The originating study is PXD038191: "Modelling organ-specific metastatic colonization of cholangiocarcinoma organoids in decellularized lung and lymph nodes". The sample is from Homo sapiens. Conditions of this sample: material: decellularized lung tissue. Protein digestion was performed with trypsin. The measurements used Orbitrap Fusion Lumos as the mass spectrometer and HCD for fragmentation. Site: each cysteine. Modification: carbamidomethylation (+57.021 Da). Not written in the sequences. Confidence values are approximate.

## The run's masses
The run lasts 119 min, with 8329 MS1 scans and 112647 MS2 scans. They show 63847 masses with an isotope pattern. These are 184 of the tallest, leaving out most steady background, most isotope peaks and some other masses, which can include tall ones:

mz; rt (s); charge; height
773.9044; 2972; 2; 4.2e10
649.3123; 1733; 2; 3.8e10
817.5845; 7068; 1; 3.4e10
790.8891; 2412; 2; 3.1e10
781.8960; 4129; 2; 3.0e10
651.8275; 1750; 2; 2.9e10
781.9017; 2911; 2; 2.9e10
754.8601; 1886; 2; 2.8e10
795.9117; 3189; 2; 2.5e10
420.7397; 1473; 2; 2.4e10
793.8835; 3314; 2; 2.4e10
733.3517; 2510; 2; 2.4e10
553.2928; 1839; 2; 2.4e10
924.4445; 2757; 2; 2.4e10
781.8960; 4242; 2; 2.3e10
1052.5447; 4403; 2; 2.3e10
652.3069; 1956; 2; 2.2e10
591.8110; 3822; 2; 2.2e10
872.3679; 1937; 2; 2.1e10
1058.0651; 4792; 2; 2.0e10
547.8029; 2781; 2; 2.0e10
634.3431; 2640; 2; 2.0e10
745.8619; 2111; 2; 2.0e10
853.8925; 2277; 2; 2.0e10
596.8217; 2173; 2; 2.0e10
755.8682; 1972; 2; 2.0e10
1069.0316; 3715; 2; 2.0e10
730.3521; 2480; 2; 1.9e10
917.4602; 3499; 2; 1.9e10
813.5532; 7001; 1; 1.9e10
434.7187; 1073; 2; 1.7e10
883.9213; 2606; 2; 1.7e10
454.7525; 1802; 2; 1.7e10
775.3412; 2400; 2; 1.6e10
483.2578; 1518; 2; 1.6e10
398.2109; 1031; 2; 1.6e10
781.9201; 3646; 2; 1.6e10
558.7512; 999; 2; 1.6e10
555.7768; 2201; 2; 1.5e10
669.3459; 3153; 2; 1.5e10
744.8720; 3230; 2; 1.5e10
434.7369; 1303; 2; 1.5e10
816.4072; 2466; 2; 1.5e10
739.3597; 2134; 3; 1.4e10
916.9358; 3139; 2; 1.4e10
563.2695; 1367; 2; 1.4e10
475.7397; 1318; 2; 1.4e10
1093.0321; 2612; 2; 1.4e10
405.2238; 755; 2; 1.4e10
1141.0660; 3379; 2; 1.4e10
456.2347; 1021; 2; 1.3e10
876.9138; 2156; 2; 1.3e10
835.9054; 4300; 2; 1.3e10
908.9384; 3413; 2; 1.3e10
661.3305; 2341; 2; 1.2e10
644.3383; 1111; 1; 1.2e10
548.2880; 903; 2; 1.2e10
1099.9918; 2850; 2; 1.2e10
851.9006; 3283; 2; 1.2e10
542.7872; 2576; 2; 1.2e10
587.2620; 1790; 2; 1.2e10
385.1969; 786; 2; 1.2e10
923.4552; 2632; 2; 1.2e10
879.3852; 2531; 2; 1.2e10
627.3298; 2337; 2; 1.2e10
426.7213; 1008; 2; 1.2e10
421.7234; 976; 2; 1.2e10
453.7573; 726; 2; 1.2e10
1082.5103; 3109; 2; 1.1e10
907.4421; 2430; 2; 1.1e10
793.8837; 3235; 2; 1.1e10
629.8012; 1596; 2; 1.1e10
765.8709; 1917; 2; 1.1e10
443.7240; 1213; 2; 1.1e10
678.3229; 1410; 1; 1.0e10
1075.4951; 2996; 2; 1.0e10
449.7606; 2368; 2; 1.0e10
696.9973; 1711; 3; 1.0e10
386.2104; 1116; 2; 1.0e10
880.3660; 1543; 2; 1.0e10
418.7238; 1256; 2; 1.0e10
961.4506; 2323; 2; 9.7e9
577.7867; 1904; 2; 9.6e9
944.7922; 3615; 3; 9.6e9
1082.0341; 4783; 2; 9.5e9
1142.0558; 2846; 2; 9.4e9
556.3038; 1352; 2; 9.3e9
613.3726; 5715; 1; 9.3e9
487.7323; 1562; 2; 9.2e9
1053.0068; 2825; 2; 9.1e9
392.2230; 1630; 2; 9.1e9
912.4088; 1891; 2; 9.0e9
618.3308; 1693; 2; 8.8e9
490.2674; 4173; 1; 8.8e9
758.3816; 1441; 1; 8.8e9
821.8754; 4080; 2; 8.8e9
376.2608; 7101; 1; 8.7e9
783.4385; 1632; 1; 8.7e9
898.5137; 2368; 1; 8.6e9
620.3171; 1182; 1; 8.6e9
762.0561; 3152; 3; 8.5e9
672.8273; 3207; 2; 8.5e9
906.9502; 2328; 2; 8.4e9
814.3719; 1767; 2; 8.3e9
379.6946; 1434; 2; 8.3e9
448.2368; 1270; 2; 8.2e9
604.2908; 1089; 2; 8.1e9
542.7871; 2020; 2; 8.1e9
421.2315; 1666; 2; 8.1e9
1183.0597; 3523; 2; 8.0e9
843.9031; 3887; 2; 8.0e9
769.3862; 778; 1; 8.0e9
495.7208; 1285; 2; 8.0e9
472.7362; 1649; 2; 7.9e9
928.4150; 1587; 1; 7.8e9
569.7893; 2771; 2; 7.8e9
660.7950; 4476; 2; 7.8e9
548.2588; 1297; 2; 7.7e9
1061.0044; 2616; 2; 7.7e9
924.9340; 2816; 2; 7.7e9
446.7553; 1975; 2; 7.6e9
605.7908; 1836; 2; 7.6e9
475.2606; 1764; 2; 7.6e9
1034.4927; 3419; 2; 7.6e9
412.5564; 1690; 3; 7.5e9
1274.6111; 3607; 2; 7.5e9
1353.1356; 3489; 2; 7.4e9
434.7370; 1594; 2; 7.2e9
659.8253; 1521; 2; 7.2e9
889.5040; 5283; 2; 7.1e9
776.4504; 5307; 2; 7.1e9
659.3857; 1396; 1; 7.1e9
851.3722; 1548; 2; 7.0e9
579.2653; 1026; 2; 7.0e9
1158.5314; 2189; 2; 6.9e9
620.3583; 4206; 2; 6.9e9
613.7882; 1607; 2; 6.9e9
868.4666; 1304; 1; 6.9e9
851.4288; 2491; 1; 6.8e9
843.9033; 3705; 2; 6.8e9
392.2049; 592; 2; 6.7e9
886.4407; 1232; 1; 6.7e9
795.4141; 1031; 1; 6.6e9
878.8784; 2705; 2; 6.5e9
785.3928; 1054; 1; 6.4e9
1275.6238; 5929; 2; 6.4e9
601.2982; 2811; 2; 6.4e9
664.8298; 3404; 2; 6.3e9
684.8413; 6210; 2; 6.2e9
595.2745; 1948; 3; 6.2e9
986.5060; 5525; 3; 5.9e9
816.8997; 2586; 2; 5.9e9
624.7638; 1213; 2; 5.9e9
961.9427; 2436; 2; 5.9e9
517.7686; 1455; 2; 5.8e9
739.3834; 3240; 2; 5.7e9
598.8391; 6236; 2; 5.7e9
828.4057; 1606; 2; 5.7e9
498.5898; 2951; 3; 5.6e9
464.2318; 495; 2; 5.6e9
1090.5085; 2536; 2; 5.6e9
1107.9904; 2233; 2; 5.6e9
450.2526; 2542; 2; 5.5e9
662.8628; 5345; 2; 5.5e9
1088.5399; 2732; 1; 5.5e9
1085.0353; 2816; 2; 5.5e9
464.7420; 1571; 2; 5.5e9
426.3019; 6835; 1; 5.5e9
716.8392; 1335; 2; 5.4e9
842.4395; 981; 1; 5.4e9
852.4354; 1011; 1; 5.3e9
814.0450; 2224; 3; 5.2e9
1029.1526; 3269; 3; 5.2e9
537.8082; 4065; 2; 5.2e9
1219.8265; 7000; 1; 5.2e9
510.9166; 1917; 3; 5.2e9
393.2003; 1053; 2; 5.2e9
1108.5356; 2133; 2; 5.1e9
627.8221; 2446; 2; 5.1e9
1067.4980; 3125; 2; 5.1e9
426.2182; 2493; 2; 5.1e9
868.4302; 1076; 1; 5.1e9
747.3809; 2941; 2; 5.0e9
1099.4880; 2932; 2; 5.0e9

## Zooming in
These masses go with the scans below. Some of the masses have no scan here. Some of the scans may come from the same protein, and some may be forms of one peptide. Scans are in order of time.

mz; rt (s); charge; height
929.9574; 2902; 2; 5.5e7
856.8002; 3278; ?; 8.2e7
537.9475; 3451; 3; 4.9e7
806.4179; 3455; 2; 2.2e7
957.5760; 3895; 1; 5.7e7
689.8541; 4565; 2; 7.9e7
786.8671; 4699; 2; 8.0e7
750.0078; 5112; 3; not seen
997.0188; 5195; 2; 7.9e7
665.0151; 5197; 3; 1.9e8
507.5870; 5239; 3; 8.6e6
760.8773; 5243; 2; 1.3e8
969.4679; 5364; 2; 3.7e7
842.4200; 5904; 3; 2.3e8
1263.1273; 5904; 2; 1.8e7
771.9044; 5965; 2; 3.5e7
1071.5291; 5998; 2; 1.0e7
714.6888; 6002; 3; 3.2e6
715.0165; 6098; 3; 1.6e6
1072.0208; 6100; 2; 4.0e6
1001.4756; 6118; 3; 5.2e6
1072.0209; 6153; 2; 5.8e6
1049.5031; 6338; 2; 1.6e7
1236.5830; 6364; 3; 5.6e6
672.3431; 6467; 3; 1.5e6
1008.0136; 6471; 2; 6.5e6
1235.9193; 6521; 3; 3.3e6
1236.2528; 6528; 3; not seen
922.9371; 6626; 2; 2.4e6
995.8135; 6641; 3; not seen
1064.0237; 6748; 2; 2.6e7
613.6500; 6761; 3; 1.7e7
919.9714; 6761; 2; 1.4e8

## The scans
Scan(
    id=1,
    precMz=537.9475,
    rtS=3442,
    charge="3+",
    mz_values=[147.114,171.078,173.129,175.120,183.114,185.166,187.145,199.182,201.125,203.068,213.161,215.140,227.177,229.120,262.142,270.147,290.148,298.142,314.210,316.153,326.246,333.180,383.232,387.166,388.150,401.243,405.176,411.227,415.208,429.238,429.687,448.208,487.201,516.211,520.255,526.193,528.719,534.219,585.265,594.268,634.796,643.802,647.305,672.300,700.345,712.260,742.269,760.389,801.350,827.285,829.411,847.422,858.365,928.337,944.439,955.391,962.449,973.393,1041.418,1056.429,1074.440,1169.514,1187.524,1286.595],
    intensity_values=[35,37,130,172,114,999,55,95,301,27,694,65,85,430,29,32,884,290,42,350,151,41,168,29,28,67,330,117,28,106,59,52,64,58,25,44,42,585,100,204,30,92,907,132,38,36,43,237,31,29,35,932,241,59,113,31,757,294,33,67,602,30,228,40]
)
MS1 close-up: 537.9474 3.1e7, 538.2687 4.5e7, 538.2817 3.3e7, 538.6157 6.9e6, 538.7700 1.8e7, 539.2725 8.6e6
Fragment annotation:
m/z 147.114: y1
m/z 262.142: y2
m/z 333.180: y3
m/z 448.208: y4
m/z 585.265: y5
m/z 672.300: y6
m/z 801.350: y7
m/z 858.365: y8
m/z 429.687: y8 2+
m/z 973.393: y9
m/z 487.201: y9 2+
m/z 1074.440: y10
m/z 1187.524: y11
m/z 594.268: y11 2+
m/z 1286.595: y12
m/z 643.802: y12 2+
m/z 700.345: y13 2+
m/z 213.161: b2
m/z 326.246: b3
m/z 316.153: y3-NH3
m/z 955.391: y9-H2O
m/z 1056.429: y10-H2O
m/z 528.719: y10-H2O 2+
m/z 1169.514: y11-H2O
m/z 634.796: y12-H2O 2+
m/z 185.166: a2
m/z 314.210: int(VIT)
m/z 429.238: int(VITD)
Best candidate: VLIVITDGESHDADK (prob. 99%)

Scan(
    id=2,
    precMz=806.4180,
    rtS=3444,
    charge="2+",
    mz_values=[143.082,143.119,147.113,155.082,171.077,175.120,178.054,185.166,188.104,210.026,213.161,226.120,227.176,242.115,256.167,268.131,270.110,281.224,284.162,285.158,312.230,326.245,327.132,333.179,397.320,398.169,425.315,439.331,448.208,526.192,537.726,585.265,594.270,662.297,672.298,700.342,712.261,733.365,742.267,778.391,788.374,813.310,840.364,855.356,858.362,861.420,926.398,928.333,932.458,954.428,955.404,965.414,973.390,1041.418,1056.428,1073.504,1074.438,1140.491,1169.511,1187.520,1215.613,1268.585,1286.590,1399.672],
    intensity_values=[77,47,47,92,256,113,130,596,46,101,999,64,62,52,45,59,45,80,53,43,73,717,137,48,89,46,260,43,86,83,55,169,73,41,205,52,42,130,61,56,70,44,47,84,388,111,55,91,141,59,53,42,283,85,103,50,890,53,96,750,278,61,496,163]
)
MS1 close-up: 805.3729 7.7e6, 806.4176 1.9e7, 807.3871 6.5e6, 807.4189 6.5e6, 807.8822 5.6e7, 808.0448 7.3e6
Same neutral mass as scan 1, at another charge and at about the same time. The peaks in common include that scan's y6, y8, y9, y10, y11, y11 2+, y12 and y13 2+.
Fragment annotation:
m/z 147.113: y1
m/z 333.179: y3
m/z 448.208: y4
m/z 585.265: y5
m/z 672.298: y6
m/z 858.362: y8
m/z 973.390: y9
m/z 1074.438: y10
m/z 537.726: y10 2+
m/z 1187.520: y11
m/z 594.270: y11 2+
m/z 1286.590: y12
m/z 1399.672: y13
m/z 700.342: y13 2+
m/z 213.161: b2
m/z 326.245: b3
m/z 425.315: b4
m/z 733.365: b14 2+
m/z 1056.428: y10-H2O
m/z 1169.511: y11-H2O
m/z 1268.585: y12-H2O
m/z 185.166: a2
m/z 397.320: a4
m/z 227.176: int(LI)
m/z 439.331: int(LIVI)
Best candidate: VLIVITDGESHDADK (prob. 99%)

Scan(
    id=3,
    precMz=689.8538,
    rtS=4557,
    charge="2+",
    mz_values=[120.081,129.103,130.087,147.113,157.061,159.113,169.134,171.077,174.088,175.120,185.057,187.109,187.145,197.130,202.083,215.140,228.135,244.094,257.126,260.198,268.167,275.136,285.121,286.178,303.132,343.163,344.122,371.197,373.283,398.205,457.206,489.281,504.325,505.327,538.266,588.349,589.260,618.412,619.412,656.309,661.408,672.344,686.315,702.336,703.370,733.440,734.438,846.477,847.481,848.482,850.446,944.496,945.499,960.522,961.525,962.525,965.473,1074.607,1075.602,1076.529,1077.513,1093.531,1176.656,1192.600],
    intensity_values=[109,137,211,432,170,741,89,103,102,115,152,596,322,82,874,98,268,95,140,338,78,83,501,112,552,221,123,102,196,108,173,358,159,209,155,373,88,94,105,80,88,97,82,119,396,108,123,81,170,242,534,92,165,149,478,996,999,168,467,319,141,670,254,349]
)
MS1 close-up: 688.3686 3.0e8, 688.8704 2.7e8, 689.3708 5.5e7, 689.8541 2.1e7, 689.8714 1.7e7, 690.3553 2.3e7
Fragment annotation:
m/z 175.120: y1
m/z 489.281: y4
m/z 588.349: y5
m/z 703.370: y6
m/z 850.446: y7
m/z 965.473: y8
m/z 1093.531: y9
m/z 1192.600: y10
m/z 187.109: b2
m/z 286.178: b3
m/z 538.266: y9-H2O 2+
m/z 268.167: b3-H2O
m/z 159.113: a2
m/z 343.163: int(VQD)
m/z 120.081: F immonium
Best candidate: SVVQDFDVSLNR (prob. 99%)

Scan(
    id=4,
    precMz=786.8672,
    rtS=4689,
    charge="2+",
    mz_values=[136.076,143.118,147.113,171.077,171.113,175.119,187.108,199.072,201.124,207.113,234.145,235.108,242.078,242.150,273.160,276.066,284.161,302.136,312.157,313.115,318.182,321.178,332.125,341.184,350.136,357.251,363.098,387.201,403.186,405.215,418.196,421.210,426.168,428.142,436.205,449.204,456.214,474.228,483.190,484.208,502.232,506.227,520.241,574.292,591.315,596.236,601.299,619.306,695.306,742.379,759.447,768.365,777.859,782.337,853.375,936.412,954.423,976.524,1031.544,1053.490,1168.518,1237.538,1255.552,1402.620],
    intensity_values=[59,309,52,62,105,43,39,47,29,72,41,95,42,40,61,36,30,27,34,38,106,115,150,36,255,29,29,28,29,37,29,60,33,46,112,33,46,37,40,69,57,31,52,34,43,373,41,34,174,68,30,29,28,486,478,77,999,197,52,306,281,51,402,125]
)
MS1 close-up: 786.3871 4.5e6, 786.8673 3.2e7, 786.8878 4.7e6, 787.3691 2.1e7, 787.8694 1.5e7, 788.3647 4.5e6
Fragment annotation:
m/z 147.113: y1
m/z 234.145: y2
m/z 321.178: y3
m/z 436.205: y4
m/z 596.236: y5
m/z 695.306: y6
m/z 782.337: y7
m/z 853.375: y8
m/z 954.423: y9
m/z 1053.490: y10
m/z 1168.518: y11
m/z 1255.552: y12
m/z 1402.620: y13
m/z 171.113: b2
m/z 318.182: b3
m/z 405.215: b4
m/z 520.241: b5
m/z 619.306: b6
m/z 418.196: y4-H2O
m/z 936.412: y9-H2O
m/z 1237.538: y12-H2O
m/z 387.201: b4-H2O
m/z 502.232: b5-H2O
m/z 601.299: b6-H2O
m/z 143.118: a2
m/z 591.315: a6
m/z 777.859: precursor-H2O 2+
m/z 187.108: int(SV)
m/z 201.124: int(VT)
m/z 207.113: int(FS-CO)
m/z 235.108: int(FS)
m/z 276.066: int(CN[+0.9840])
m/z 302.136: int(SDV)
m/z 332.125: int(FSD-H2O)
m/z 350.136: int(FSD)
m/z 363.098: int(CN[+0.9840]S)
m/z 403.186: int(SDVT)
m/z 449.204: int(FSDV)
Best candidate: GIFSDVTASVCN[+0.9840]SSK (prob. 99%)

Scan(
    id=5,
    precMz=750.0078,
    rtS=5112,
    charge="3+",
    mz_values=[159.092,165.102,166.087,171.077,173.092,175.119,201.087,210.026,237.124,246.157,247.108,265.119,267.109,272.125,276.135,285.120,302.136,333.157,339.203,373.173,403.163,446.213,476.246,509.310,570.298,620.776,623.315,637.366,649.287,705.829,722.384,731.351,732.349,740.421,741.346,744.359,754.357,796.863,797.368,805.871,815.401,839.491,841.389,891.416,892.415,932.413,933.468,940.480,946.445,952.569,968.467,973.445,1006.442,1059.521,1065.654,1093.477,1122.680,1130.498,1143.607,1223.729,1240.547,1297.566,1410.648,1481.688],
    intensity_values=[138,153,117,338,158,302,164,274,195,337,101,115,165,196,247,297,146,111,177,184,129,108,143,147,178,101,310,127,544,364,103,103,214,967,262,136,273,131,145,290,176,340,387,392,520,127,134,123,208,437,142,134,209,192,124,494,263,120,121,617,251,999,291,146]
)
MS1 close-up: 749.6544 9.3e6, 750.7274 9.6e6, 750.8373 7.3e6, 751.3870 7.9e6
Fragment annotation:
m/z 175.119: y1
m/z 246.157: y2
m/z 476.246: y4
m/z 623.315: y5
m/z 754.357: y6
m/z 891.416: y7
m/z 446.213: y7 2+
m/z 1006.442: y8
m/z 1093.477: y9
m/z 1240.547: y10
m/z 620.776: y10 2+
m/z 1297.566: y11
m/z 649.287: y11 2+
m/z 1410.648: y12
m/z 705.829: y12 2+
m/z 1481.688: y13
m/z 741.346: y13 2+
m/z 805.871: y14 2+
m/z 841.389: y15 2+
m/z 973.445: y17 2+
m/z 732.349: y13-H2O 2+
m/z 796.863: y14-H2O 2+
m/z 285.120: b4-H2O
m/z 173.092: int(TA)
m/z 201.087: int(AE)
m/z 237.124: int(TY-CO)
m/z 247.108: int(TY-H2O)
m/z 265.119: int(TY)
m/z 272.125: int(AEA)
m/z 302.136: int(TAE)
m/z 373.173: int(TAEA)
m/z 797.368: y14-H2O 2+ isotope
Best candidate: GGSTYTAEALGFSDHMFTEAR (prob. 99%)

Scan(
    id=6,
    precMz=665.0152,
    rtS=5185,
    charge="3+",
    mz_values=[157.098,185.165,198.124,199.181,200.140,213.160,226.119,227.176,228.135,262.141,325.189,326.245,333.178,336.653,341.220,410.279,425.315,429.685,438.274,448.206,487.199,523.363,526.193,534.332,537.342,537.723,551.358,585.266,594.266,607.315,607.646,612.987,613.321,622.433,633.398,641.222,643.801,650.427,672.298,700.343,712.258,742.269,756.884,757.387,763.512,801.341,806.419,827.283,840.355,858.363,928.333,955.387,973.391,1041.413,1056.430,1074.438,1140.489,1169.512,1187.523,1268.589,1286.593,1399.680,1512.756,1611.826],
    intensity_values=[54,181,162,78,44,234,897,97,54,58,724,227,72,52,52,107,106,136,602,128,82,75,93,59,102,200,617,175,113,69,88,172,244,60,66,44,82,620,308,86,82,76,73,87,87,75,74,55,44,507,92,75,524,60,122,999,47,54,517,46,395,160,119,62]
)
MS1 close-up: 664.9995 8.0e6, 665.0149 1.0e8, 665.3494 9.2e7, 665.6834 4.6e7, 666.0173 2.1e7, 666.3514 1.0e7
Relative to scan 2, this peptide measures about 381.20 Da heavier. The peaks in common include that scan's y9, y10, y10 2+, y11, y11 2+, y12, y13 and y13 2+.
Fragment annotation:
m/z 262.141: y2
m/z 333.178: y3
m/z 448.206: y4
m/z 585.266: y5
m/z 672.298: y6
m/z 336.653: y6 2+
m/z 801.341: y7
m/z 858.363: y8
m/z 429.685: y8 2+
m/z 973.391: y9
m/z 487.199: y9 2+
m/z 1074.438: y10
m/z 537.723: y10 2+
m/z 1187.523: y11
m/z 594.266: y11 2+
m/z 1286.593: y12
m/z 643.801: y12 2+
m/z 1399.680: y13
m/z 700.343: y13 2+
m/z 1512.756: y14
m/z 756.884: y14 2+
m/z 1611.826: y15
m/z 806.419: y15 2+
m/z 612.987: y17 3+
m/z 157.098: b2
m/z 840.355: y8-H2O
m/z 955.387: y9-H2O
m/z 1056.430: y10-H2O
m/z 1169.512: y11-H2O
m/z 1268.589: y12-H2O
m/z 185.165: int(VL-CO)
m/z 198.124: int(PQ-CO)
m/z 199.181: int(LI-CO)
m/z 200.140: int(QV-CO)
m/z 213.160: int(VL)
m/z 226.119: int(PQ)
m/z 227.176: int(LI)
m/z 228.135: int(QV)
m/z 325.189: int(VPQ)
m/z 326.245: int(VLI)
m/z 341.220: int(QVL)
m/z 425.315: int(VLIV)
m/z 438.274: int(PQVL)
m/z 551.358: int(PQVLI)
m/z 650.427: int(PQVLIV)
m/z 613.321: y17 3+ isotope
m/z 757.387: y14 2+ isotope
Best candidate: GVPQVLIVITDGESHDADK (prob. 99%)

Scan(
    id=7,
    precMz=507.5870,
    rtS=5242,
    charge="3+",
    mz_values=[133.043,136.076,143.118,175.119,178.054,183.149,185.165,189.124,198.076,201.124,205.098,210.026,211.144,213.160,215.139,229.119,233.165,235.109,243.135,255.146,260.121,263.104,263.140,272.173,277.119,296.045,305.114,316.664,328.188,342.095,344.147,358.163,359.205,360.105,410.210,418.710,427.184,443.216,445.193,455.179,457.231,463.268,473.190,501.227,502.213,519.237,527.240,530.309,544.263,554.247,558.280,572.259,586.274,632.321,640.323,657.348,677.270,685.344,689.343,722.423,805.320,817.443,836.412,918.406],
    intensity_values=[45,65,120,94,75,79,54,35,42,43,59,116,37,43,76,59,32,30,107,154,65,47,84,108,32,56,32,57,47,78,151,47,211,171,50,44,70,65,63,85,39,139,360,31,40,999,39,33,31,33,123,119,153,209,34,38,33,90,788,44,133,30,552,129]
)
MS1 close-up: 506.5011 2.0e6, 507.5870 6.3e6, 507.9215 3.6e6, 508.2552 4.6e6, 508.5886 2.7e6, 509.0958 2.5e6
Fragment annotation:
m/z 175.119: y1
m/z 272.173: y2
m/z 359.205: y3
m/z 519.237: y4
m/z 260.121: y4 2+
m/z 632.321: y5
m/z 316.664: y5 2+
m/z 689.343: y6
m/z 836.412: y7
m/z 418.710: y7 2+
m/z 243.135: b2
m/z 358.163: b3
m/z 473.190: b4
m/z 586.274: b5
m/z 685.344: b6
m/z 255.146: y2-NH3
m/z 501.227: y4-H2O
m/z 502.213: y4-NH3
m/z 455.179: b4-H2O
m/z 215.139: a2
m/z 445.193: a4
m/z 558.280: a5
m/z 657.348: a6
m/z 185.165: int(LV-CO)
m/z 201.124: int(DL-CO)
m/z 205.098: int(FG)
m/z 213.160: int(LV)
m/z 229.119: int(DL)
m/z 328.188: int(DLV)
m/z 342.095: int(EDD-H2O)
m/z 344.147: int(DDL)
m/z 360.105: int(EDD)
m/z 443.216: int(DDLV)
m/z 133.043: C(cam) immonium
Best candidate: IEDDLVFGICSPR (prob. 99%)

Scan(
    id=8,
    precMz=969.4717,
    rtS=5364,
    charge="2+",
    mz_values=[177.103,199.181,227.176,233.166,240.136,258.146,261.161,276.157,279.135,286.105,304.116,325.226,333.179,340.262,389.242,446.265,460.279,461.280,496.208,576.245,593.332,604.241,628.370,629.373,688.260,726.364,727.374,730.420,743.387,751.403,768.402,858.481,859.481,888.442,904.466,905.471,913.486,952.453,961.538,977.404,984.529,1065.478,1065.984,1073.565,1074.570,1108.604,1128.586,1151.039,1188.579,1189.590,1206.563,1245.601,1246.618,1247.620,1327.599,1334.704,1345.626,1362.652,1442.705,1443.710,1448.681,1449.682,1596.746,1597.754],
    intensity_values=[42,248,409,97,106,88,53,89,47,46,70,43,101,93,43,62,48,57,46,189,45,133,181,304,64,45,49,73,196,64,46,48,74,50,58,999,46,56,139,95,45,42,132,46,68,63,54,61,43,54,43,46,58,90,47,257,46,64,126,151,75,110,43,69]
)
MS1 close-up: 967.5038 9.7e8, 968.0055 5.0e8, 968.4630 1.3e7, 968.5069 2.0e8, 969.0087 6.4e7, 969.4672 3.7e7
Fragment annotation:
m/z 276.157: y2
m/z 333.179: y3
m/z 446.265: y4
m/z 593.332: y5
m/z 751.403: y7
m/z 961.538: y9
m/z 1108.604: y10
m/z 1334.704: y12
m/z 304.116: b3
m/z 604.241: b5
m/z 977.404: b8
m/z 1345.626: b12
m/z 258.146: y2-H2O
m/z 727.374: y13-H2O 2+
m/z 286.105: b3-H2O
m/z 1327.599: b12-H2O
m/z 576.245: a5
m/z 629.373: int(PLGTFI)
Best candidate: SDTYHPEFPLGTFIGEK (prob. 99%)

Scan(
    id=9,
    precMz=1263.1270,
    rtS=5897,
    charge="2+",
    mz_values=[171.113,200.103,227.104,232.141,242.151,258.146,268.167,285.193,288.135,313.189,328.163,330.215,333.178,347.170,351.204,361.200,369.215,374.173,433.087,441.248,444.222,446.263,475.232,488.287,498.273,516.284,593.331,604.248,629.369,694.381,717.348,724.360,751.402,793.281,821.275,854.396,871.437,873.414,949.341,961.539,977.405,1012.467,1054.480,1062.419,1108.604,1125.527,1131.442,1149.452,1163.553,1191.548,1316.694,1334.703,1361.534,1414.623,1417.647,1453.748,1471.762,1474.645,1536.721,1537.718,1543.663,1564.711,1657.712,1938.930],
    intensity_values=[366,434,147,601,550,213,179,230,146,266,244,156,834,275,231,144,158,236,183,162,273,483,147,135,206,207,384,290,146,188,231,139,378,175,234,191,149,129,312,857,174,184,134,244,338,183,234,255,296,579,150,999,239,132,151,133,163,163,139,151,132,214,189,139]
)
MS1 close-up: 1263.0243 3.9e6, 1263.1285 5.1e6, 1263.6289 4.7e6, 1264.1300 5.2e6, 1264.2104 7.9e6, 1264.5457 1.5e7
Compared with scan 8, this peptide measures about 587.31 Da heavier. Recurring here: that scan's y3, y4, y5, y7, y9, y10 and y12. Moved by the same mass: scan 8's b5 to 1191.548 (b11 here), b8 to 1564.711 (b14 here).
Fragment annotation:
m/z 333.178: y3
m/z 446.263: y4
m/z 593.331: y5
m/z 694.381: y6
m/z 751.402: y7
m/z 961.539: y9
m/z 1108.604: y10
m/z 1334.703: y12
m/z 1471.762: y13
m/z 171.113: b2
m/z 242.151: b3
m/z 313.189: b4
m/z 441.248: b5
m/z 1054.480: b10
m/z 1191.548: b11
m/z 1417.647: b13
m/z 1564.711: b14
m/z 258.146: y2-H2O
m/z 1316.694: y12-H2O
m/z 1453.748: y13-H2O
m/z 873.414: b9-H2O
m/z 285.193: a4
m/z 1163.553: a11
m/z 1536.721: a14
m/z 200.103: int(AQ)
m/z 227.104: int(PE)
m/z 268.167: int(PLG)
m/z 328.163: int(GAAQ)
m/z 347.170: int(AQF)
m/z 369.215: int(PLGT)
m/z 374.173: int(PEF)
m/z 516.284: int(PLGTF)
m/z 629.369: int(PLGTFI)
m/z 1537.718: a14 isotope
Best candidate: IGAAQFSDTYHPEFPLGTFIGEK (prob. 99%)

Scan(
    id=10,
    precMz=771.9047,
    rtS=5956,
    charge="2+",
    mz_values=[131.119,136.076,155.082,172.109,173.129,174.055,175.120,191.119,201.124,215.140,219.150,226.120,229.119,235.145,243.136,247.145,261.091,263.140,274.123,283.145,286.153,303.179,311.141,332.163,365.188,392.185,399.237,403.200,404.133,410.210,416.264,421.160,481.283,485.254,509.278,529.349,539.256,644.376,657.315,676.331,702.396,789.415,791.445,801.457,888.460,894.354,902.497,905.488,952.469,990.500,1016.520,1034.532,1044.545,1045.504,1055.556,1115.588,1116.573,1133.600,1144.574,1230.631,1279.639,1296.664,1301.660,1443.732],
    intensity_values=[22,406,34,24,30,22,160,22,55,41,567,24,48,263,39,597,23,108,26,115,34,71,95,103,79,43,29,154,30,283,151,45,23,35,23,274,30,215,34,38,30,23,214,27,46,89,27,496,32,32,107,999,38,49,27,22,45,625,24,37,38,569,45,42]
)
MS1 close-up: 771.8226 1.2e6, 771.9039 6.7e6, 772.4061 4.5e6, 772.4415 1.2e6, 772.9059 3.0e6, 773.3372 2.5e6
Fragment annotation:
m/z 175.120: y1
m/z 303.179: y2
m/z 416.264: y3
m/z 529.349: y4
m/z 644.376: y5
m/z 791.445: y6
m/z 905.488: y7
m/z 1034.532: y8
m/z 1133.600: y9
m/z 1296.664: y10
m/z 1443.732: y11
m/z 247.145: b2
m/z 410.210: b3
m/z 509.278: b4
m/z 286.153: y2-NH3
m/z 399.237: y3-NH3
m/z 888.460: y7-NH3
m/z 1016.520: y8-H2O
m/z 1115.588: y9-H2O
m/z 1116.573: y9-NH3
m/z 1279.639: y10-NH3
m/z 219.150: a2
m/z 481.283: a4
m/z 201.124: int(VE-CO)
m/z 229.119: int(VE)
m/z 235.145: int(YV-CO)
m/z 263.140: int(YV)
m/z 283.145: int(FY-CO)
m/z 311.141: int(FY)
m/z 392.185: int(YVE)
m/z 539.256: int(FYVE)
m/z 136.076: Y immonium
Best candidate: VFYVENFDILQR (prob. 99%)

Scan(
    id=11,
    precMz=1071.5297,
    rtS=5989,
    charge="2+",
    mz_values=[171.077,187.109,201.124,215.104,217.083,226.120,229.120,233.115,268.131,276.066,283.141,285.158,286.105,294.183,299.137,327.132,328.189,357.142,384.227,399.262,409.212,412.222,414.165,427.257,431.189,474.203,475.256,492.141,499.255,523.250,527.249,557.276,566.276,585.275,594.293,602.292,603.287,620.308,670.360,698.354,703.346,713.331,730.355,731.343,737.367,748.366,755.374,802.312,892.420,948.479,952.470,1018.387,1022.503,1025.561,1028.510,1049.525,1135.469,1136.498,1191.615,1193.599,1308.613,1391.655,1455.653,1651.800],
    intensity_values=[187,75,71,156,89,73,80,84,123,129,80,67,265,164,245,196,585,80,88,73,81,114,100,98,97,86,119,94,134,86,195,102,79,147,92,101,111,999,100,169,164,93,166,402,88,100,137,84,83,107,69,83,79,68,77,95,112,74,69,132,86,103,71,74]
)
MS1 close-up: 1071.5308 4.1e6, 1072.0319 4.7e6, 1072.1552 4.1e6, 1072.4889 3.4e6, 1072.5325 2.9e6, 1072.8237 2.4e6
Fragment annotation:
m/z 294.183: y2
m/z 409.212: y3
m/z 523.250: y4
m/z 620.308: y5
m/z 748.366: y6
m/z 948.479: y8
m/z 1049.525: y9
m/z 1308.613: y12
m/z 1455.653: y13
m/z 215.104: b2
m/z 328.189: b3
m/z 427.257: b4
m/z 602.292: y5-H2O
m/z 730.355: y6-H2O
m/z 731.343: y6-NH3
m/z 1391.655: y13-CH4SO
m/z 1651.800: y15-CH4SO
m/z 187.109: a2
m/z 399.262: a4
m/z 201.124: int(SI)
m/z 226.120: int(QP)
m/z 229.120: int(DL)
m/z 327.132: int(PND)
m/z 474.203: int(PNDF)
m/z 475.256: int(DLVF)
Best candidate: VDLVFLM[+15.9949]DGSTSIQPNDFK (prob. 99%)

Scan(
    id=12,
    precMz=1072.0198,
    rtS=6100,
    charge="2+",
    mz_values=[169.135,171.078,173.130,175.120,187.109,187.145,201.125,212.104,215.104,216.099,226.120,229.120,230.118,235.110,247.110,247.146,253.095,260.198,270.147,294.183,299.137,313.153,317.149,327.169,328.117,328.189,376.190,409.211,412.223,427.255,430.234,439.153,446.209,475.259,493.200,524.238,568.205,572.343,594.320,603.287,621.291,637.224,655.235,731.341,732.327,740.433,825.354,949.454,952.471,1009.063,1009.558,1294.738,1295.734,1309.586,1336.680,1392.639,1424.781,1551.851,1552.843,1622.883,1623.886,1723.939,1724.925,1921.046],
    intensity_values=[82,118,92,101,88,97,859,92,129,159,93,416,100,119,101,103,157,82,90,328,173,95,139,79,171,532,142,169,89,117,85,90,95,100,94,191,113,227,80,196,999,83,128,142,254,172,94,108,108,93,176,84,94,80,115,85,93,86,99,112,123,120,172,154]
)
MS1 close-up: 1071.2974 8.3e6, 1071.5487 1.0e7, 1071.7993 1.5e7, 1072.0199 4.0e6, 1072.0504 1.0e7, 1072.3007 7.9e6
Relative to scan 11, the neutral mass is about 0.98 Da heavier. Recurring here: that scan's b2, b3, b4, y2 and y3. Moved by the same mass: that scan's y4 to 524.238, y5 to 621.291.
Fragment annotation:
m/z 294.183: y2
m/z 409.211: y3
m/z 524.238: y4
m/z 621.291: y5
m/z 215.104: b2
m/z 328.189: b3
m/z 427.255: b4
m/z 603.287: y5-H2O
m/z 731.341: y6-H2O
m/z 732.327: y6-NH3
m/z 1392.639: y13-CH4SO
m/z 187.109: a2
m/z 328.117: int(PN[+0.9840]D)
m/z 430.234: int(TSIQ)
m/z 475.259: int(DLVF)
Best candidate: VDLVFLM[+15.9949]DGSTSIQPN[+0.9840]DFK (prob. 99%)

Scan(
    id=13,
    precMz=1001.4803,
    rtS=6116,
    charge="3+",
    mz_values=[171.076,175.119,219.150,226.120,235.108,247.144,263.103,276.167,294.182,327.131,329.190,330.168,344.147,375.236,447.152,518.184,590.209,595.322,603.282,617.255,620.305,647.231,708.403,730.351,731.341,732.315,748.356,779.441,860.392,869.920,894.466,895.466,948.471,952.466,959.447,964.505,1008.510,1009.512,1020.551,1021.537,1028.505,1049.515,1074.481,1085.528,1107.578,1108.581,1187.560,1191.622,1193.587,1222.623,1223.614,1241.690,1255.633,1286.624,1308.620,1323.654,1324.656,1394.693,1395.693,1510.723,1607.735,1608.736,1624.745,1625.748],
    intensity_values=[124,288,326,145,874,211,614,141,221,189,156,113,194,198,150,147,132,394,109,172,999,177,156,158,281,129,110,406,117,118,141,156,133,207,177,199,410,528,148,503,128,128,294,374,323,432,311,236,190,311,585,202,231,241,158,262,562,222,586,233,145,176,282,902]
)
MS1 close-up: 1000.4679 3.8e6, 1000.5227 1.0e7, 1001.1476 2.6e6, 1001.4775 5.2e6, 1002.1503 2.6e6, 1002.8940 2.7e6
Fragment annotation:
m/z 294.182: y2
m/z 620.305: y5
m/z 748.356: y6
m/z 948.471: y8
m/z 1049.515: y9
m/z 1193.587: y11
m/z 1308.620: y12
m/z 617.255: b5
m/z 860.392: b7
m/z 959.447: b8
m/z 1074.481: b9
m/z 1187.560: b10
m/z 1286.624: b11
m/z 603.282: y5-NH3
m/z 730.351: y6-H2O
m/z 731.341: y6-NH3
m/z 327.131: int(PND)
Best candidate: VDCEIDKVDLVFLM[+15.9949]DGSTSIQPNDFK with an M+1 precursor (prob. 99%)

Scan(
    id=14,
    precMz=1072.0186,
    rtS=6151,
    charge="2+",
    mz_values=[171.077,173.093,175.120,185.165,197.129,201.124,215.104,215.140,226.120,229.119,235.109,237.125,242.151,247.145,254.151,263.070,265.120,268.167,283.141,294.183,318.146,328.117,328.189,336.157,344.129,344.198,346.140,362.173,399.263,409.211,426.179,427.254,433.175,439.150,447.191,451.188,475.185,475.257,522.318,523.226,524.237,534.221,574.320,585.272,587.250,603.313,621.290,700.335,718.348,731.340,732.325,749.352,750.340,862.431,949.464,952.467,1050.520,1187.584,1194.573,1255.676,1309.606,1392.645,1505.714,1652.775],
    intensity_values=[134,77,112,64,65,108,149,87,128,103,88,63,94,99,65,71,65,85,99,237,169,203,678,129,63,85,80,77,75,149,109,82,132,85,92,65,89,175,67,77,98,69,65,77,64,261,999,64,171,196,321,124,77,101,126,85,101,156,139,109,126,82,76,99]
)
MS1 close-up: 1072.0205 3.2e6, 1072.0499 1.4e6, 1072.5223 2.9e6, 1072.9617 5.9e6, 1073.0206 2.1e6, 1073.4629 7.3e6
Same precursor as scan 12. Shared peaks include that scan's b2, b3, b4, y2, y3, y4 and y5.
Fragment annotation:
m/z 294.183: y2
m/z 409.211: y3
m/z 524.237: y4
m/z 621.290: y5
m/z 749.352: y6
m/z 862.431: y7
m/z 1050.520: y9
m/z 1309.606: y12
m/z 215.104: b2
m/z 328.189: b3
m/z 427.254: b4
m/z 574.320: b5
m/z 949.464: b8
m/z 1194.573: b11
m/z 731.340: y6-H2O
m/z 732.325: y6-NH3
m/z 1505.714: b14-NH3
m/z 399.263: a4
m/z 201.124: int(SI)
m/z 226.120: int(QP)
m/z 229.119: int(DL)
m/z 242.151: int(IQ)
m/z 247.145: int(VF)
m/z 263.070: int(M[+15.9949]D)
m/z 328.117: int(PN[+0.9840]D)
m/z 433.175: int(LM[+15.9949]DG)
m/z 475.185: int(PN[+0.9840]DF)
m/z 475.257: int(DLVF)
m/z 523.226: int(FLM[+15.9949]D)
Best candidate: VDLVFLM[+15.9949]DGSTSIQPN[+0.9840]DFK (prob. 99%)

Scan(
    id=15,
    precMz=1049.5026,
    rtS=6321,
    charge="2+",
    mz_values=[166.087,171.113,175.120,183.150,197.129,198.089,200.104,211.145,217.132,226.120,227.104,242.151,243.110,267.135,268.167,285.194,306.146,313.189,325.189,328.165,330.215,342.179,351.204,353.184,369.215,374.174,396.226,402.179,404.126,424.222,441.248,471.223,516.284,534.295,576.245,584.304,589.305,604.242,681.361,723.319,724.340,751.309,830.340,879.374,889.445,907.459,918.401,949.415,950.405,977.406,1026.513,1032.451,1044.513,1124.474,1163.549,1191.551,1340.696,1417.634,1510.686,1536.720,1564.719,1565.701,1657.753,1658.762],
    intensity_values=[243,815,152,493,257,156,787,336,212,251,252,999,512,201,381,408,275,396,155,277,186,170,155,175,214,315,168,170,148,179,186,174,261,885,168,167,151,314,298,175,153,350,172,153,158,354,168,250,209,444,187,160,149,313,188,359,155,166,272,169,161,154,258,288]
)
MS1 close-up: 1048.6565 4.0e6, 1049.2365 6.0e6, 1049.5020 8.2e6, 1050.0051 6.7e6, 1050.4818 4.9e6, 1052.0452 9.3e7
Against scan 9, the neutral mass is about 427.25 Da lighter. The peaks in common include scan 9's b2, b3, b4, b5, b11, b13 and b14. Moved by the same mass: that scan's y5 to 166.087 (y1 here), y6 to 267.135 (y2 here), y9 to 534.295 (y5 here), y10 to 681.361 (y6 here), y12 to 907.459 (y8 here).
Fragment annotation:
m/z 166.087: y1
m/z 267.135: y2
m/z 534.295: y5
m/z 681.361: y6
m/z 907.459: y8
m/z 1044.513: y9
m/z 1510.686: y13
m/z 1657.753: y14
m/z 171.113: b2
m/z 242.151: b3
m/z 313.189: b4
m/z 441.248: b5
m/z 1191.551: b11
m/z 1417.634: b13
m/z 1564.719: b14
m/z 306.146: y3-H2O
m/z 516.284: y5-H2O
m/z 889.445: y8-H2O
m/z 1026.513: y9-H2O
m/z 424.222: b5-NH3
m/z 285.194: a4
m/z 1163.549: a11
m/z 1536.720: a14
m/z 200.104: int(GAA)
m/z 268.167: int(PLG)
m/z 328.165: int(GAAQ)
m/z 369.215: int(PLGT)
m/z 374.174: int(PEF)
m/z 402.179: int(TYH)
m/z 471.223: int(PEFP)
m/z 1658.762: y14 isotope
Best candidate: IGAAQFSDTYHPEFPLGTF (prob. 99%)

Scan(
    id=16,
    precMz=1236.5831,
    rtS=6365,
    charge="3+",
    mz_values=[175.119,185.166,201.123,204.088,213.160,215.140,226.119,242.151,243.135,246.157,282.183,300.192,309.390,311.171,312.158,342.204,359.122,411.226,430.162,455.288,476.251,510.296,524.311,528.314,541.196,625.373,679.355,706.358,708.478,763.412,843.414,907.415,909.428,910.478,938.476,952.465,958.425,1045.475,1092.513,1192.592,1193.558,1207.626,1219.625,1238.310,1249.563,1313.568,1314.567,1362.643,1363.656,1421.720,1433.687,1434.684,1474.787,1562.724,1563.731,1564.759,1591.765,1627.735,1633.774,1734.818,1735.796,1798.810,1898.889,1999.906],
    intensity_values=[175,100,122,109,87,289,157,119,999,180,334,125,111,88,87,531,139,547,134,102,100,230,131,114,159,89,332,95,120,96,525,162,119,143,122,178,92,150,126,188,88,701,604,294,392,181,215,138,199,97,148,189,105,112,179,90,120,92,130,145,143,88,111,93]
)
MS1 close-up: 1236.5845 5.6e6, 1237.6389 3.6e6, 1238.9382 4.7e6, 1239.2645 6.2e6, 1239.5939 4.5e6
Fragment annotation:
m/z 175.119: y1
m/z 246.157: y2
m/z 476.251: y4
m/z 312.158: y5 2+
m/z 907.415: y7
m/z 1313.568: y11
m/z 1798.810: y16
m/z 243.135: b2
m/z 342.204: b3
m/z 455.288: b4
m/z 706.358: y6-CH4SO
m/z 843.414: y7-CH4SO
m/z 1045.475: y9-CH4SO
m/z 1249.563: y11-CH4SO
m/z 1362.643: y12-CH4SO
m/z 1433.687: y13-CH4SO
m/z 1562.724: y14-CH4SO
m/z 1633.774: y15-CH4SO
m/z 1734.818: y16-CH4SO
m/z 524.311: b5-H2O
m/z 215.140: a2
m/z 242.151: int(ALG)
m/z 282.183: int(VIS-H2O)
m/z 300.192: int(VIS)
m/z 1314.567: y11 isotope
m/z 1363.656: y12-CH4SO isotope
m/z 1434.684: y13-CH4SO isotope
m/z 1563.731: y14-CH4SO isotope
Best candidate: LEVISVLQNDQAMGGSTYTAEALGFSDHM[+15.9949]FTEAR with an M+3 precursor (prob. 55%); or LEVISVLQN[+0.9840]DQAMGGSTYTAEALGFSDHM[+15.9949]FTEAR with an M+2 precursor (prob. 20%); or LEVISVLQ[+0.9840]NDQAMGGSTYTAEALGFSDHM[+15.9949]FTEAR with an M+2 precursor (prob. 5%); or LEVISVLQNDQ[+0.9840]AMGGSTYTAEALGFSDHM[+15.9949]FTEAR with an M+2 precursor (prob. 5%)

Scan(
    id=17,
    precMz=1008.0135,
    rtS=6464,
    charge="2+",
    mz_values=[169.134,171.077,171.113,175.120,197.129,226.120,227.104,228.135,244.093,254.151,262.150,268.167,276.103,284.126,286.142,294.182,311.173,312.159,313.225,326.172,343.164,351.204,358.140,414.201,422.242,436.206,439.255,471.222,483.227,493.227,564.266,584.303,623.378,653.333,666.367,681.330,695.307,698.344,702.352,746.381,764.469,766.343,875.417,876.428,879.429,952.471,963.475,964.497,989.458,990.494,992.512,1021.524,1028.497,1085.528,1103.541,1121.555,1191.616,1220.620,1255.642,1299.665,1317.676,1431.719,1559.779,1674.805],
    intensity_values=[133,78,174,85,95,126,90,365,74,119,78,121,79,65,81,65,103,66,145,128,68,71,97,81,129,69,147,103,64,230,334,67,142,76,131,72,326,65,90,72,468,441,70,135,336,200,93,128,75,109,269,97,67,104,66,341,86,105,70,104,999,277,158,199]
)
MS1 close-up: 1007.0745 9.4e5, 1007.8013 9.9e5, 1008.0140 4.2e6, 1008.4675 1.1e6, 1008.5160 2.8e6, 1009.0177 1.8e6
Fragment annotation:
m/z 436.206: y4
m/z 493.227: y5
m/z 564.266: y6
m/z 695.307: y7
m/z 766.343: y8
m/z 879.429: y9
m/z 992.512: y10
m/z 1121.555: y11
m/z 1220.620: y12
m/z 1317.676: y13
m/z 1431.719: y14
m/z 1559.779: y16
m/z 1674.805: y17
m/z 171.113: b2
m/z 228.135: b3
m/z 584.303: b7
m/z 698.344: b8
m/z 1103.541: y11-H2O
m/z 1299.665: y13-H2O
m/z 169.134: int(PV-CO)
m/z 197.129: int(PV)
m/z 244.093: int(DGA)
m/z 286.142: int(GID)
m/z 311.173: int(NPV)
m/z 326.172: int(PVE)
m/z 343.164: int(GIDG)
m/z 439.255: int(PVEL)
m/z 623.378: int(PVELLA)
Best candidate: AVGIDGANPVELLAMAGSSDK (prob. 99%)

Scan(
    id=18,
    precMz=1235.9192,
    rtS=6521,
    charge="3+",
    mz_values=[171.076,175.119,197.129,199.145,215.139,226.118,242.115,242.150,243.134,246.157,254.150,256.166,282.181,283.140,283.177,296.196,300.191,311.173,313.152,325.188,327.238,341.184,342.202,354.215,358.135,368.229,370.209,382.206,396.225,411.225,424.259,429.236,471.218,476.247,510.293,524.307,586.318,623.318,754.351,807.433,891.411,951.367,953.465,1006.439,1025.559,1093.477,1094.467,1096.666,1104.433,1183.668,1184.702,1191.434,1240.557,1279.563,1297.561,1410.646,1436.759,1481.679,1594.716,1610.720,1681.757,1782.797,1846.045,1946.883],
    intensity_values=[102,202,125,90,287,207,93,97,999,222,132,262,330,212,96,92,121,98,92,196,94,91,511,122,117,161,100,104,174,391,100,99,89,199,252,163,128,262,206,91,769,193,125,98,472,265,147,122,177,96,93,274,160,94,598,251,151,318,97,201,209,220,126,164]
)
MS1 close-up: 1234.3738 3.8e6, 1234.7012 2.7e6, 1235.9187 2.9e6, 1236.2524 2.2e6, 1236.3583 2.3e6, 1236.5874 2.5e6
Fragment annotation:
m/z 175.119: y1
m/z 246.157: y2
m/z 476.247: y4
m/z 623.318: y5
m/z 754.351: y6
m/z 891.411: y7
m/z 1006.439: y8
m/z 1093.477: y9
m/z 1240.557: y10
m/z 1297.561: y11
m/z 1410.646: y12
m/z 1481.679: y13
m/z 1610.720: y14
m/z 1681.757: y15
m/z 1782.797: y16
m/z 243.134: b2
m/z 342.202: b3
m/z 1279.563: y11-H2O
m/z 524.307: b5-H2O
m/z 215.139: a2
m/z 242.150: int(LQ)
m/z 282.181: int(VIS-H2O)
m/z 300.191: int(VIS)
m/z 358.135: int(QND)
m/z 429.236: int(EVIS)
m/z 471.218: int(LQND)
Best candidate: LEVISVLQNDQAM[+15.9949]GGSTYTAEALGFSDHMFTEAR with an M+1 precursor (prob. 95%)

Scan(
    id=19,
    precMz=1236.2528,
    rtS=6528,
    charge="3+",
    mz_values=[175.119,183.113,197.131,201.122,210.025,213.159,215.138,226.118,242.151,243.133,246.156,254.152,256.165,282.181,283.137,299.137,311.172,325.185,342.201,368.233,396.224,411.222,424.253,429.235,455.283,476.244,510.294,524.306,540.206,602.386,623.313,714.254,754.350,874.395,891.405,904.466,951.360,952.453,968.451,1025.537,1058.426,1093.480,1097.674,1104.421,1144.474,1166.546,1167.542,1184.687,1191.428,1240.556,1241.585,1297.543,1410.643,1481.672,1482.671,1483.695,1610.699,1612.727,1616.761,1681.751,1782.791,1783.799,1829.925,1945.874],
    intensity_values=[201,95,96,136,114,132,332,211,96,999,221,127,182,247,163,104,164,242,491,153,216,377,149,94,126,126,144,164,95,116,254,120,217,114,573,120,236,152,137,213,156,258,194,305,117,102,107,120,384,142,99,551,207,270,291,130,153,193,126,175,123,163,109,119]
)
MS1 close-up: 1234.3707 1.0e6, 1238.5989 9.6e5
Fragment annotation:
m/z 175.119: y1
m/z 246.156: y2
m/z 476.244: y4
m/z 623.313: y5
m/z 754.350: y6
m/z 891.405: y7
m/z 1093.480: y9
m/z 1240.556: y10
m/z 1297.543: y11
m/z 1410.643: y12
m/z 1481.672: y13
m/z 1610.699: y14
m/z 1681.751: y15
m/z 1782.791: y16
m/z 1945.874: y17
m/z 243.133: b2
m/z 342.201: b3
m/z 455.283: b4
m/z 874.395: y7-NH3
m/z 524.306: b5-H2O
m/z 215.138: a2
m/z 183.113: int(IS-H2O)
m/z 201.122: int(IS)
m/z 213.159: int(VI)
m/z 242.151: int(LQ)
m/z 429.235: int(EVIS)
m/z 1482.671: y13 isotope
m/z 1783.799: y16 isotope
Best candidate: LEVISVLQNDQAM[+15.9949]GGSTYTAEALGFSDHMFTEAR with an M+2 precursor (prob. 98%)

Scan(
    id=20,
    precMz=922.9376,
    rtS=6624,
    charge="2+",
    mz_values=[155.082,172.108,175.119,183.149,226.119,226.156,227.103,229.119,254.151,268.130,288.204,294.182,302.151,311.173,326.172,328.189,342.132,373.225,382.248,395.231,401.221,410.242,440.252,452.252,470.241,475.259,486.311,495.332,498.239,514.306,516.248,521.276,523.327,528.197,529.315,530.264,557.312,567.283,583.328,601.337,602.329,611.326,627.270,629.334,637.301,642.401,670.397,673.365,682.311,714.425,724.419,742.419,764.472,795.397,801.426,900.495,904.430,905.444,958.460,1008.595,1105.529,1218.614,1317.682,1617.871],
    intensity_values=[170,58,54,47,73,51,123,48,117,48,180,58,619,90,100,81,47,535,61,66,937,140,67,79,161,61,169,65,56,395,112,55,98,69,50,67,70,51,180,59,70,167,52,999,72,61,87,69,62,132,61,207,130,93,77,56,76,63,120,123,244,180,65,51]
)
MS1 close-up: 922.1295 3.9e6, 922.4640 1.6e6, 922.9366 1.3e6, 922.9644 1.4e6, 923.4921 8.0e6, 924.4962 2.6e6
Fragment annotation:
m/z 452.252: y4
m/z 567.283: y5
m/z 682.311: y6
m/z 795.397: y7
m/z 958.460: y8
m/z 1105.529: y9
m/z 1218.614: y10
m/z 1317.682: y11
m/z 528.197: b5
m/z 627.270: b6
Best candidate: ADDPEVLFYLDDFGTK (prob. 90%)

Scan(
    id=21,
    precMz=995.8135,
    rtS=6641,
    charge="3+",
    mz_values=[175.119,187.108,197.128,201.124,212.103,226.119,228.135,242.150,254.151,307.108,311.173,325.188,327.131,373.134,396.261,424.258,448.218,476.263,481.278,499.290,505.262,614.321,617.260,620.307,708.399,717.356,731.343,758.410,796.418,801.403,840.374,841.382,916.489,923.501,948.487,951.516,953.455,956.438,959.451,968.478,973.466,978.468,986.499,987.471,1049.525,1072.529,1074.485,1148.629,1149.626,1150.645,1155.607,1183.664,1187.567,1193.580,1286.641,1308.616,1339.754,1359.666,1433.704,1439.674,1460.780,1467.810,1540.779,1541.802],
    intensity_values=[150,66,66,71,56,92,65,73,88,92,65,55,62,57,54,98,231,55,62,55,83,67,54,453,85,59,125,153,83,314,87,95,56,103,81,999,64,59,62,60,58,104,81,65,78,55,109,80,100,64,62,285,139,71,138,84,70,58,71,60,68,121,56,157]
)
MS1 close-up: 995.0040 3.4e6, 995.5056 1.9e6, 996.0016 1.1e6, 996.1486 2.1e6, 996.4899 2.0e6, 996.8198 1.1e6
Relative to scan 11, the neutral mass is about 843.37 Da heavier. Shared peaks include that scan's y5, y8, y9 and y12.
Fragment annotation:
m/z 620.307: y5
m/z 948.487: y8
m/z 1049.525: y9
m/z 1193.580: y11
m/z 1308.616: y12
m/z 1439.674: y13
m/z 617.260: b5
m/z 959.451: b8
m/z 1074.485: b9
m/z 1187.567: b10
m/z 1286.641: b11
m/z 1433.704: b12
m/z 717.356: b12 2+
m/z 731.343: y6-NH3
m/z 841.382: y15-H2O 2+
m/z 187.108: a2
m/z 327.131: int(PND)
Best candidate: VDCEIDKVDLVFLMDGSTSIQPNDFK (prob. 90%)

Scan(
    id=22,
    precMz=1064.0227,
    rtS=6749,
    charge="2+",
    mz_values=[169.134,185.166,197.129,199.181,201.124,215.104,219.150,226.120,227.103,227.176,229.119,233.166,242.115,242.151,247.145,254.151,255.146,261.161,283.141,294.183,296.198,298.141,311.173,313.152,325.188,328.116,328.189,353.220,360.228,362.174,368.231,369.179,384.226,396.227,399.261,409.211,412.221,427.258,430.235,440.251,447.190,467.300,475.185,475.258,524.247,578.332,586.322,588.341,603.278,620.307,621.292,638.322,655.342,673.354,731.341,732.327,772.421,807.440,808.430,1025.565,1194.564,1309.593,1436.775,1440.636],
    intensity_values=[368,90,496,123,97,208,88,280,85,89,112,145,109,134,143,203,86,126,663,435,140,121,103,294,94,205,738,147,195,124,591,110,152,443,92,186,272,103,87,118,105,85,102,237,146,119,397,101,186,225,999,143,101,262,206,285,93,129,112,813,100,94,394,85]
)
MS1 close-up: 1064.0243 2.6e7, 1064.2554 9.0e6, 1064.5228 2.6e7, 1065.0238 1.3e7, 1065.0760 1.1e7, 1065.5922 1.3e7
Relative to scan 14, the neutral mass is about 15.99 Da lighter. The peaks in common include that scan's b2, b3, b4, y2, y3, y5 and y12.
Fragment annotation:
m/z 294.183: y2
m/z 409.211: y3
m/z 621.292: y5
m/z 1194.564: y11
m/z 1309.593: y12
m/z 1440.636: y13
m/z 215.104: b2
m/z 328.189: b3
m/z 427.258: b4
m/z 603.278: y5-H2O
m/z 731.341: y6-H2O
m/z 732.327: y6-NH3
m/z 399.261: a4
m/z 328.116: int(PN[+0.9840]D)
m/z 360.228: int(LVF)
m/z 430.235: int(TSIQ)
m/z 475.185: int(PN[+0.9840]DF)
m/z 475.258: int(DLVF)
Best candidate: VDLVFLMDGSTSIQPN[+0.9840]DFK (prob. 98%)

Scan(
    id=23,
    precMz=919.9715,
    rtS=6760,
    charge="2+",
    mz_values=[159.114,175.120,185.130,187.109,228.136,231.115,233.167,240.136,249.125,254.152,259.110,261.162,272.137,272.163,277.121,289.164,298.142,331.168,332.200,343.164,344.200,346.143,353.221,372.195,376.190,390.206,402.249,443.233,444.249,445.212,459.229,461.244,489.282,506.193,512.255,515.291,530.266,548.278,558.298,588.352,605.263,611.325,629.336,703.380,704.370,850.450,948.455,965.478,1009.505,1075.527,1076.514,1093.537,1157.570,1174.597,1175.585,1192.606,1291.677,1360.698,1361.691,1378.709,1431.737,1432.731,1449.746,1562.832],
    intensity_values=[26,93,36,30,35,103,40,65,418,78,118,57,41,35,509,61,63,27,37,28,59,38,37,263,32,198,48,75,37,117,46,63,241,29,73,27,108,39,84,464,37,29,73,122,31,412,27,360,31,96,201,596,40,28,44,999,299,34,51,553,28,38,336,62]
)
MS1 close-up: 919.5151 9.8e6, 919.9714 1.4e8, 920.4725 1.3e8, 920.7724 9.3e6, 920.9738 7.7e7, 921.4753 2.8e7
Against scan 3, the neutral mass is about 460.24 Da heavier. The peaks in common include scan 3's y1, y4, y5, y6, y7, y8, y9 and y10.
Fragment annotation:
m/z 175.120: y1
m/z 289.164: y2
m/z 402.249: y3
m/z 489.282: y4
m/z 588.352: y5
m/z 703.380: y6
m/z 850.450: y7
m/z 965.478: y8
m/z 1093.537: y9
m/z 1192.606: y10
m/z 1291.677: y11
m/z 1378.709: y12
m/z 1449.746: y13
m/z 1562.832: y14
m/z 277.121: b2
m/z 390.206: b3
m/z 461.244: b4
m/z 548.278: b5
m/z 272.137: y2-NH3
m/z 948.455: y8-NH3
m/z 1075.527: y9-H2O
m/z 1076.514: y9-NH3
m/z 1174.597: y10-H2O
m/z 1175.585: y10-NH3
m/z 1360.698: y12-H2O
m/z 1361.691: y12-NH3
m/z 1431.737: y13-H2O
m/z 1432.731: y13-NH3
m/z 259.110: b2-H2O
m/z 372.195: b3-H2O
m/z 443.233: b4-H2O
m/z 530.266: b5-H2O
m/z 629.336: b6-H2O
m/z 249.125: a2
m/z 159.114: int(SV-CO)
m/z 185.130: int(LA)
m/z 187.109: int(SV)
m/z 228.136: int(VQ)
m/z 233.167: int(FL-CO)
m/z 254.152: int(LAS-H2O)
m/z 261.162: int(FL)
m/z 272.163: int(LAS)
m/z 332.200: int(FLA)
m/z 343.164: int(VQD)
m/z 506.193: int(QDFD)
Best candidate: EFLASVVQDFDVSLNR (prob. 99%)

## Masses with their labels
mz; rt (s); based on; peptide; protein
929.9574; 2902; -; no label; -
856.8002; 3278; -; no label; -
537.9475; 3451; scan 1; VLIVITDGESHDADK; COL6A6
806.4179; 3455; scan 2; VLIVITDGESHDADK; COL6A6
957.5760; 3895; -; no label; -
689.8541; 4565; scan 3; SVVQDFDVSLNR; COL6A6
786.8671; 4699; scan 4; GIFSDVTASVCN[+0.9840]SSK; COL6A6
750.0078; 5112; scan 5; GGSTYTAEALGFSDHMFTEAR; COL6A6
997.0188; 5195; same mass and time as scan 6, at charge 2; GVPQVLIVITDGESHDADK; COL6A6
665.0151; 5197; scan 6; GVPQVLIVITDGESHDADK; COL6A6
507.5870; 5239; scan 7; IEDDLVFGICSPR; COL6A6
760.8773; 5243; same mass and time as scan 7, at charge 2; IEDDLVFGICSPR; COL6A6
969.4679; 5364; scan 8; SDTYHPEFPLGTFIGEK; COL6A6
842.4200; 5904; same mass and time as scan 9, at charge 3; IGAAQFSDTYHPEFPLGTFIGEK; COL6A6
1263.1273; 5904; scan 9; IGAAQFSDTYHPEFPLGTFIGEK; COL6A6
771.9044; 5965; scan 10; VFYVENFDILQR; COL6A6
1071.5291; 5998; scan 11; VDLVFLM[+15.9949]DGSTSIQPNDFK; COL6A6
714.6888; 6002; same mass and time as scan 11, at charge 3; VDLVFLM[+15.9949]DGSTSIQPNDFK; COL6A6
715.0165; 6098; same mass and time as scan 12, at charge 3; VDLVFLM[+15.9949]DGSTSIQPN[+0.9840]DFK; COL6A6
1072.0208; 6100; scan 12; VDLVFLM[+15.9949]DGSTSIQPN[+0.9840]DFK; COL6A6
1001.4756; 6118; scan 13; VDCEIDKVDLVFLM[+15.9949]DGSTSIQPNDFK with an M+1 precursor; COL6A6
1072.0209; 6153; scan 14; VDLVFLM[+15.9949]DGSTSIQPN[+0.9840]DFK; COL6A6
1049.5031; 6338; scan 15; IGAAQFSDTYHPEFPLGTF; COL6A6
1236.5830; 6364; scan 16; LEVISVLQNDQAMGGSTYTAEALGFSDHM[+15.9949]FTEAR with an M+3 precursor (uncertain); COL6A6
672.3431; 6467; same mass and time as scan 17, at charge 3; AVGIDGANPVELLAMAGSSDK; COL6A6
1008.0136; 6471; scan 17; AVGIDGANPVELLAMAGSSDK; COL6A6
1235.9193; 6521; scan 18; LEVISVLQNDQAM[+15.9949]GGSTYTAEALGFSDHMFTEAR with an M+1 precursor; COL6A6
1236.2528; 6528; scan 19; LEVISVLQNDQAM[+15.9949]GGSTYTAEALGFSDHMFTEAR with an M+2 precursor; COL6A6
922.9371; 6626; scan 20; ADDPEVLFYLDDFGTK; COL6A6
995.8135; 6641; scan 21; VDCEIDKVDLVFLMDGSTSIQPNDFK; COL6A6
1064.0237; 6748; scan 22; VDLVFLMDGSTSIQPN[+0.9840]DFK; COL6A6
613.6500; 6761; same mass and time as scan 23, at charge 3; EFLASVVQDFDVSLNR; COL6A6
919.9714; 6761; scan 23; EFLASVVQDFDVSLNR; COL6A6

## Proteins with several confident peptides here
- Scans 1, 2, 3, 4, 5, 6, 7, 8, 9, 10, 11, 12, 13, 14, 15, 16, 17, 18, 19, 20, 21, 22 and 23: 16 peptides of Collagen alpha-6(VI) chain (COL6A6, A6NMZ7). These scans cover residues 775-799, 854-903, 910-928, 945-965, 977-1017, 1021-1036 and 1039-1061 of its 2263 residues.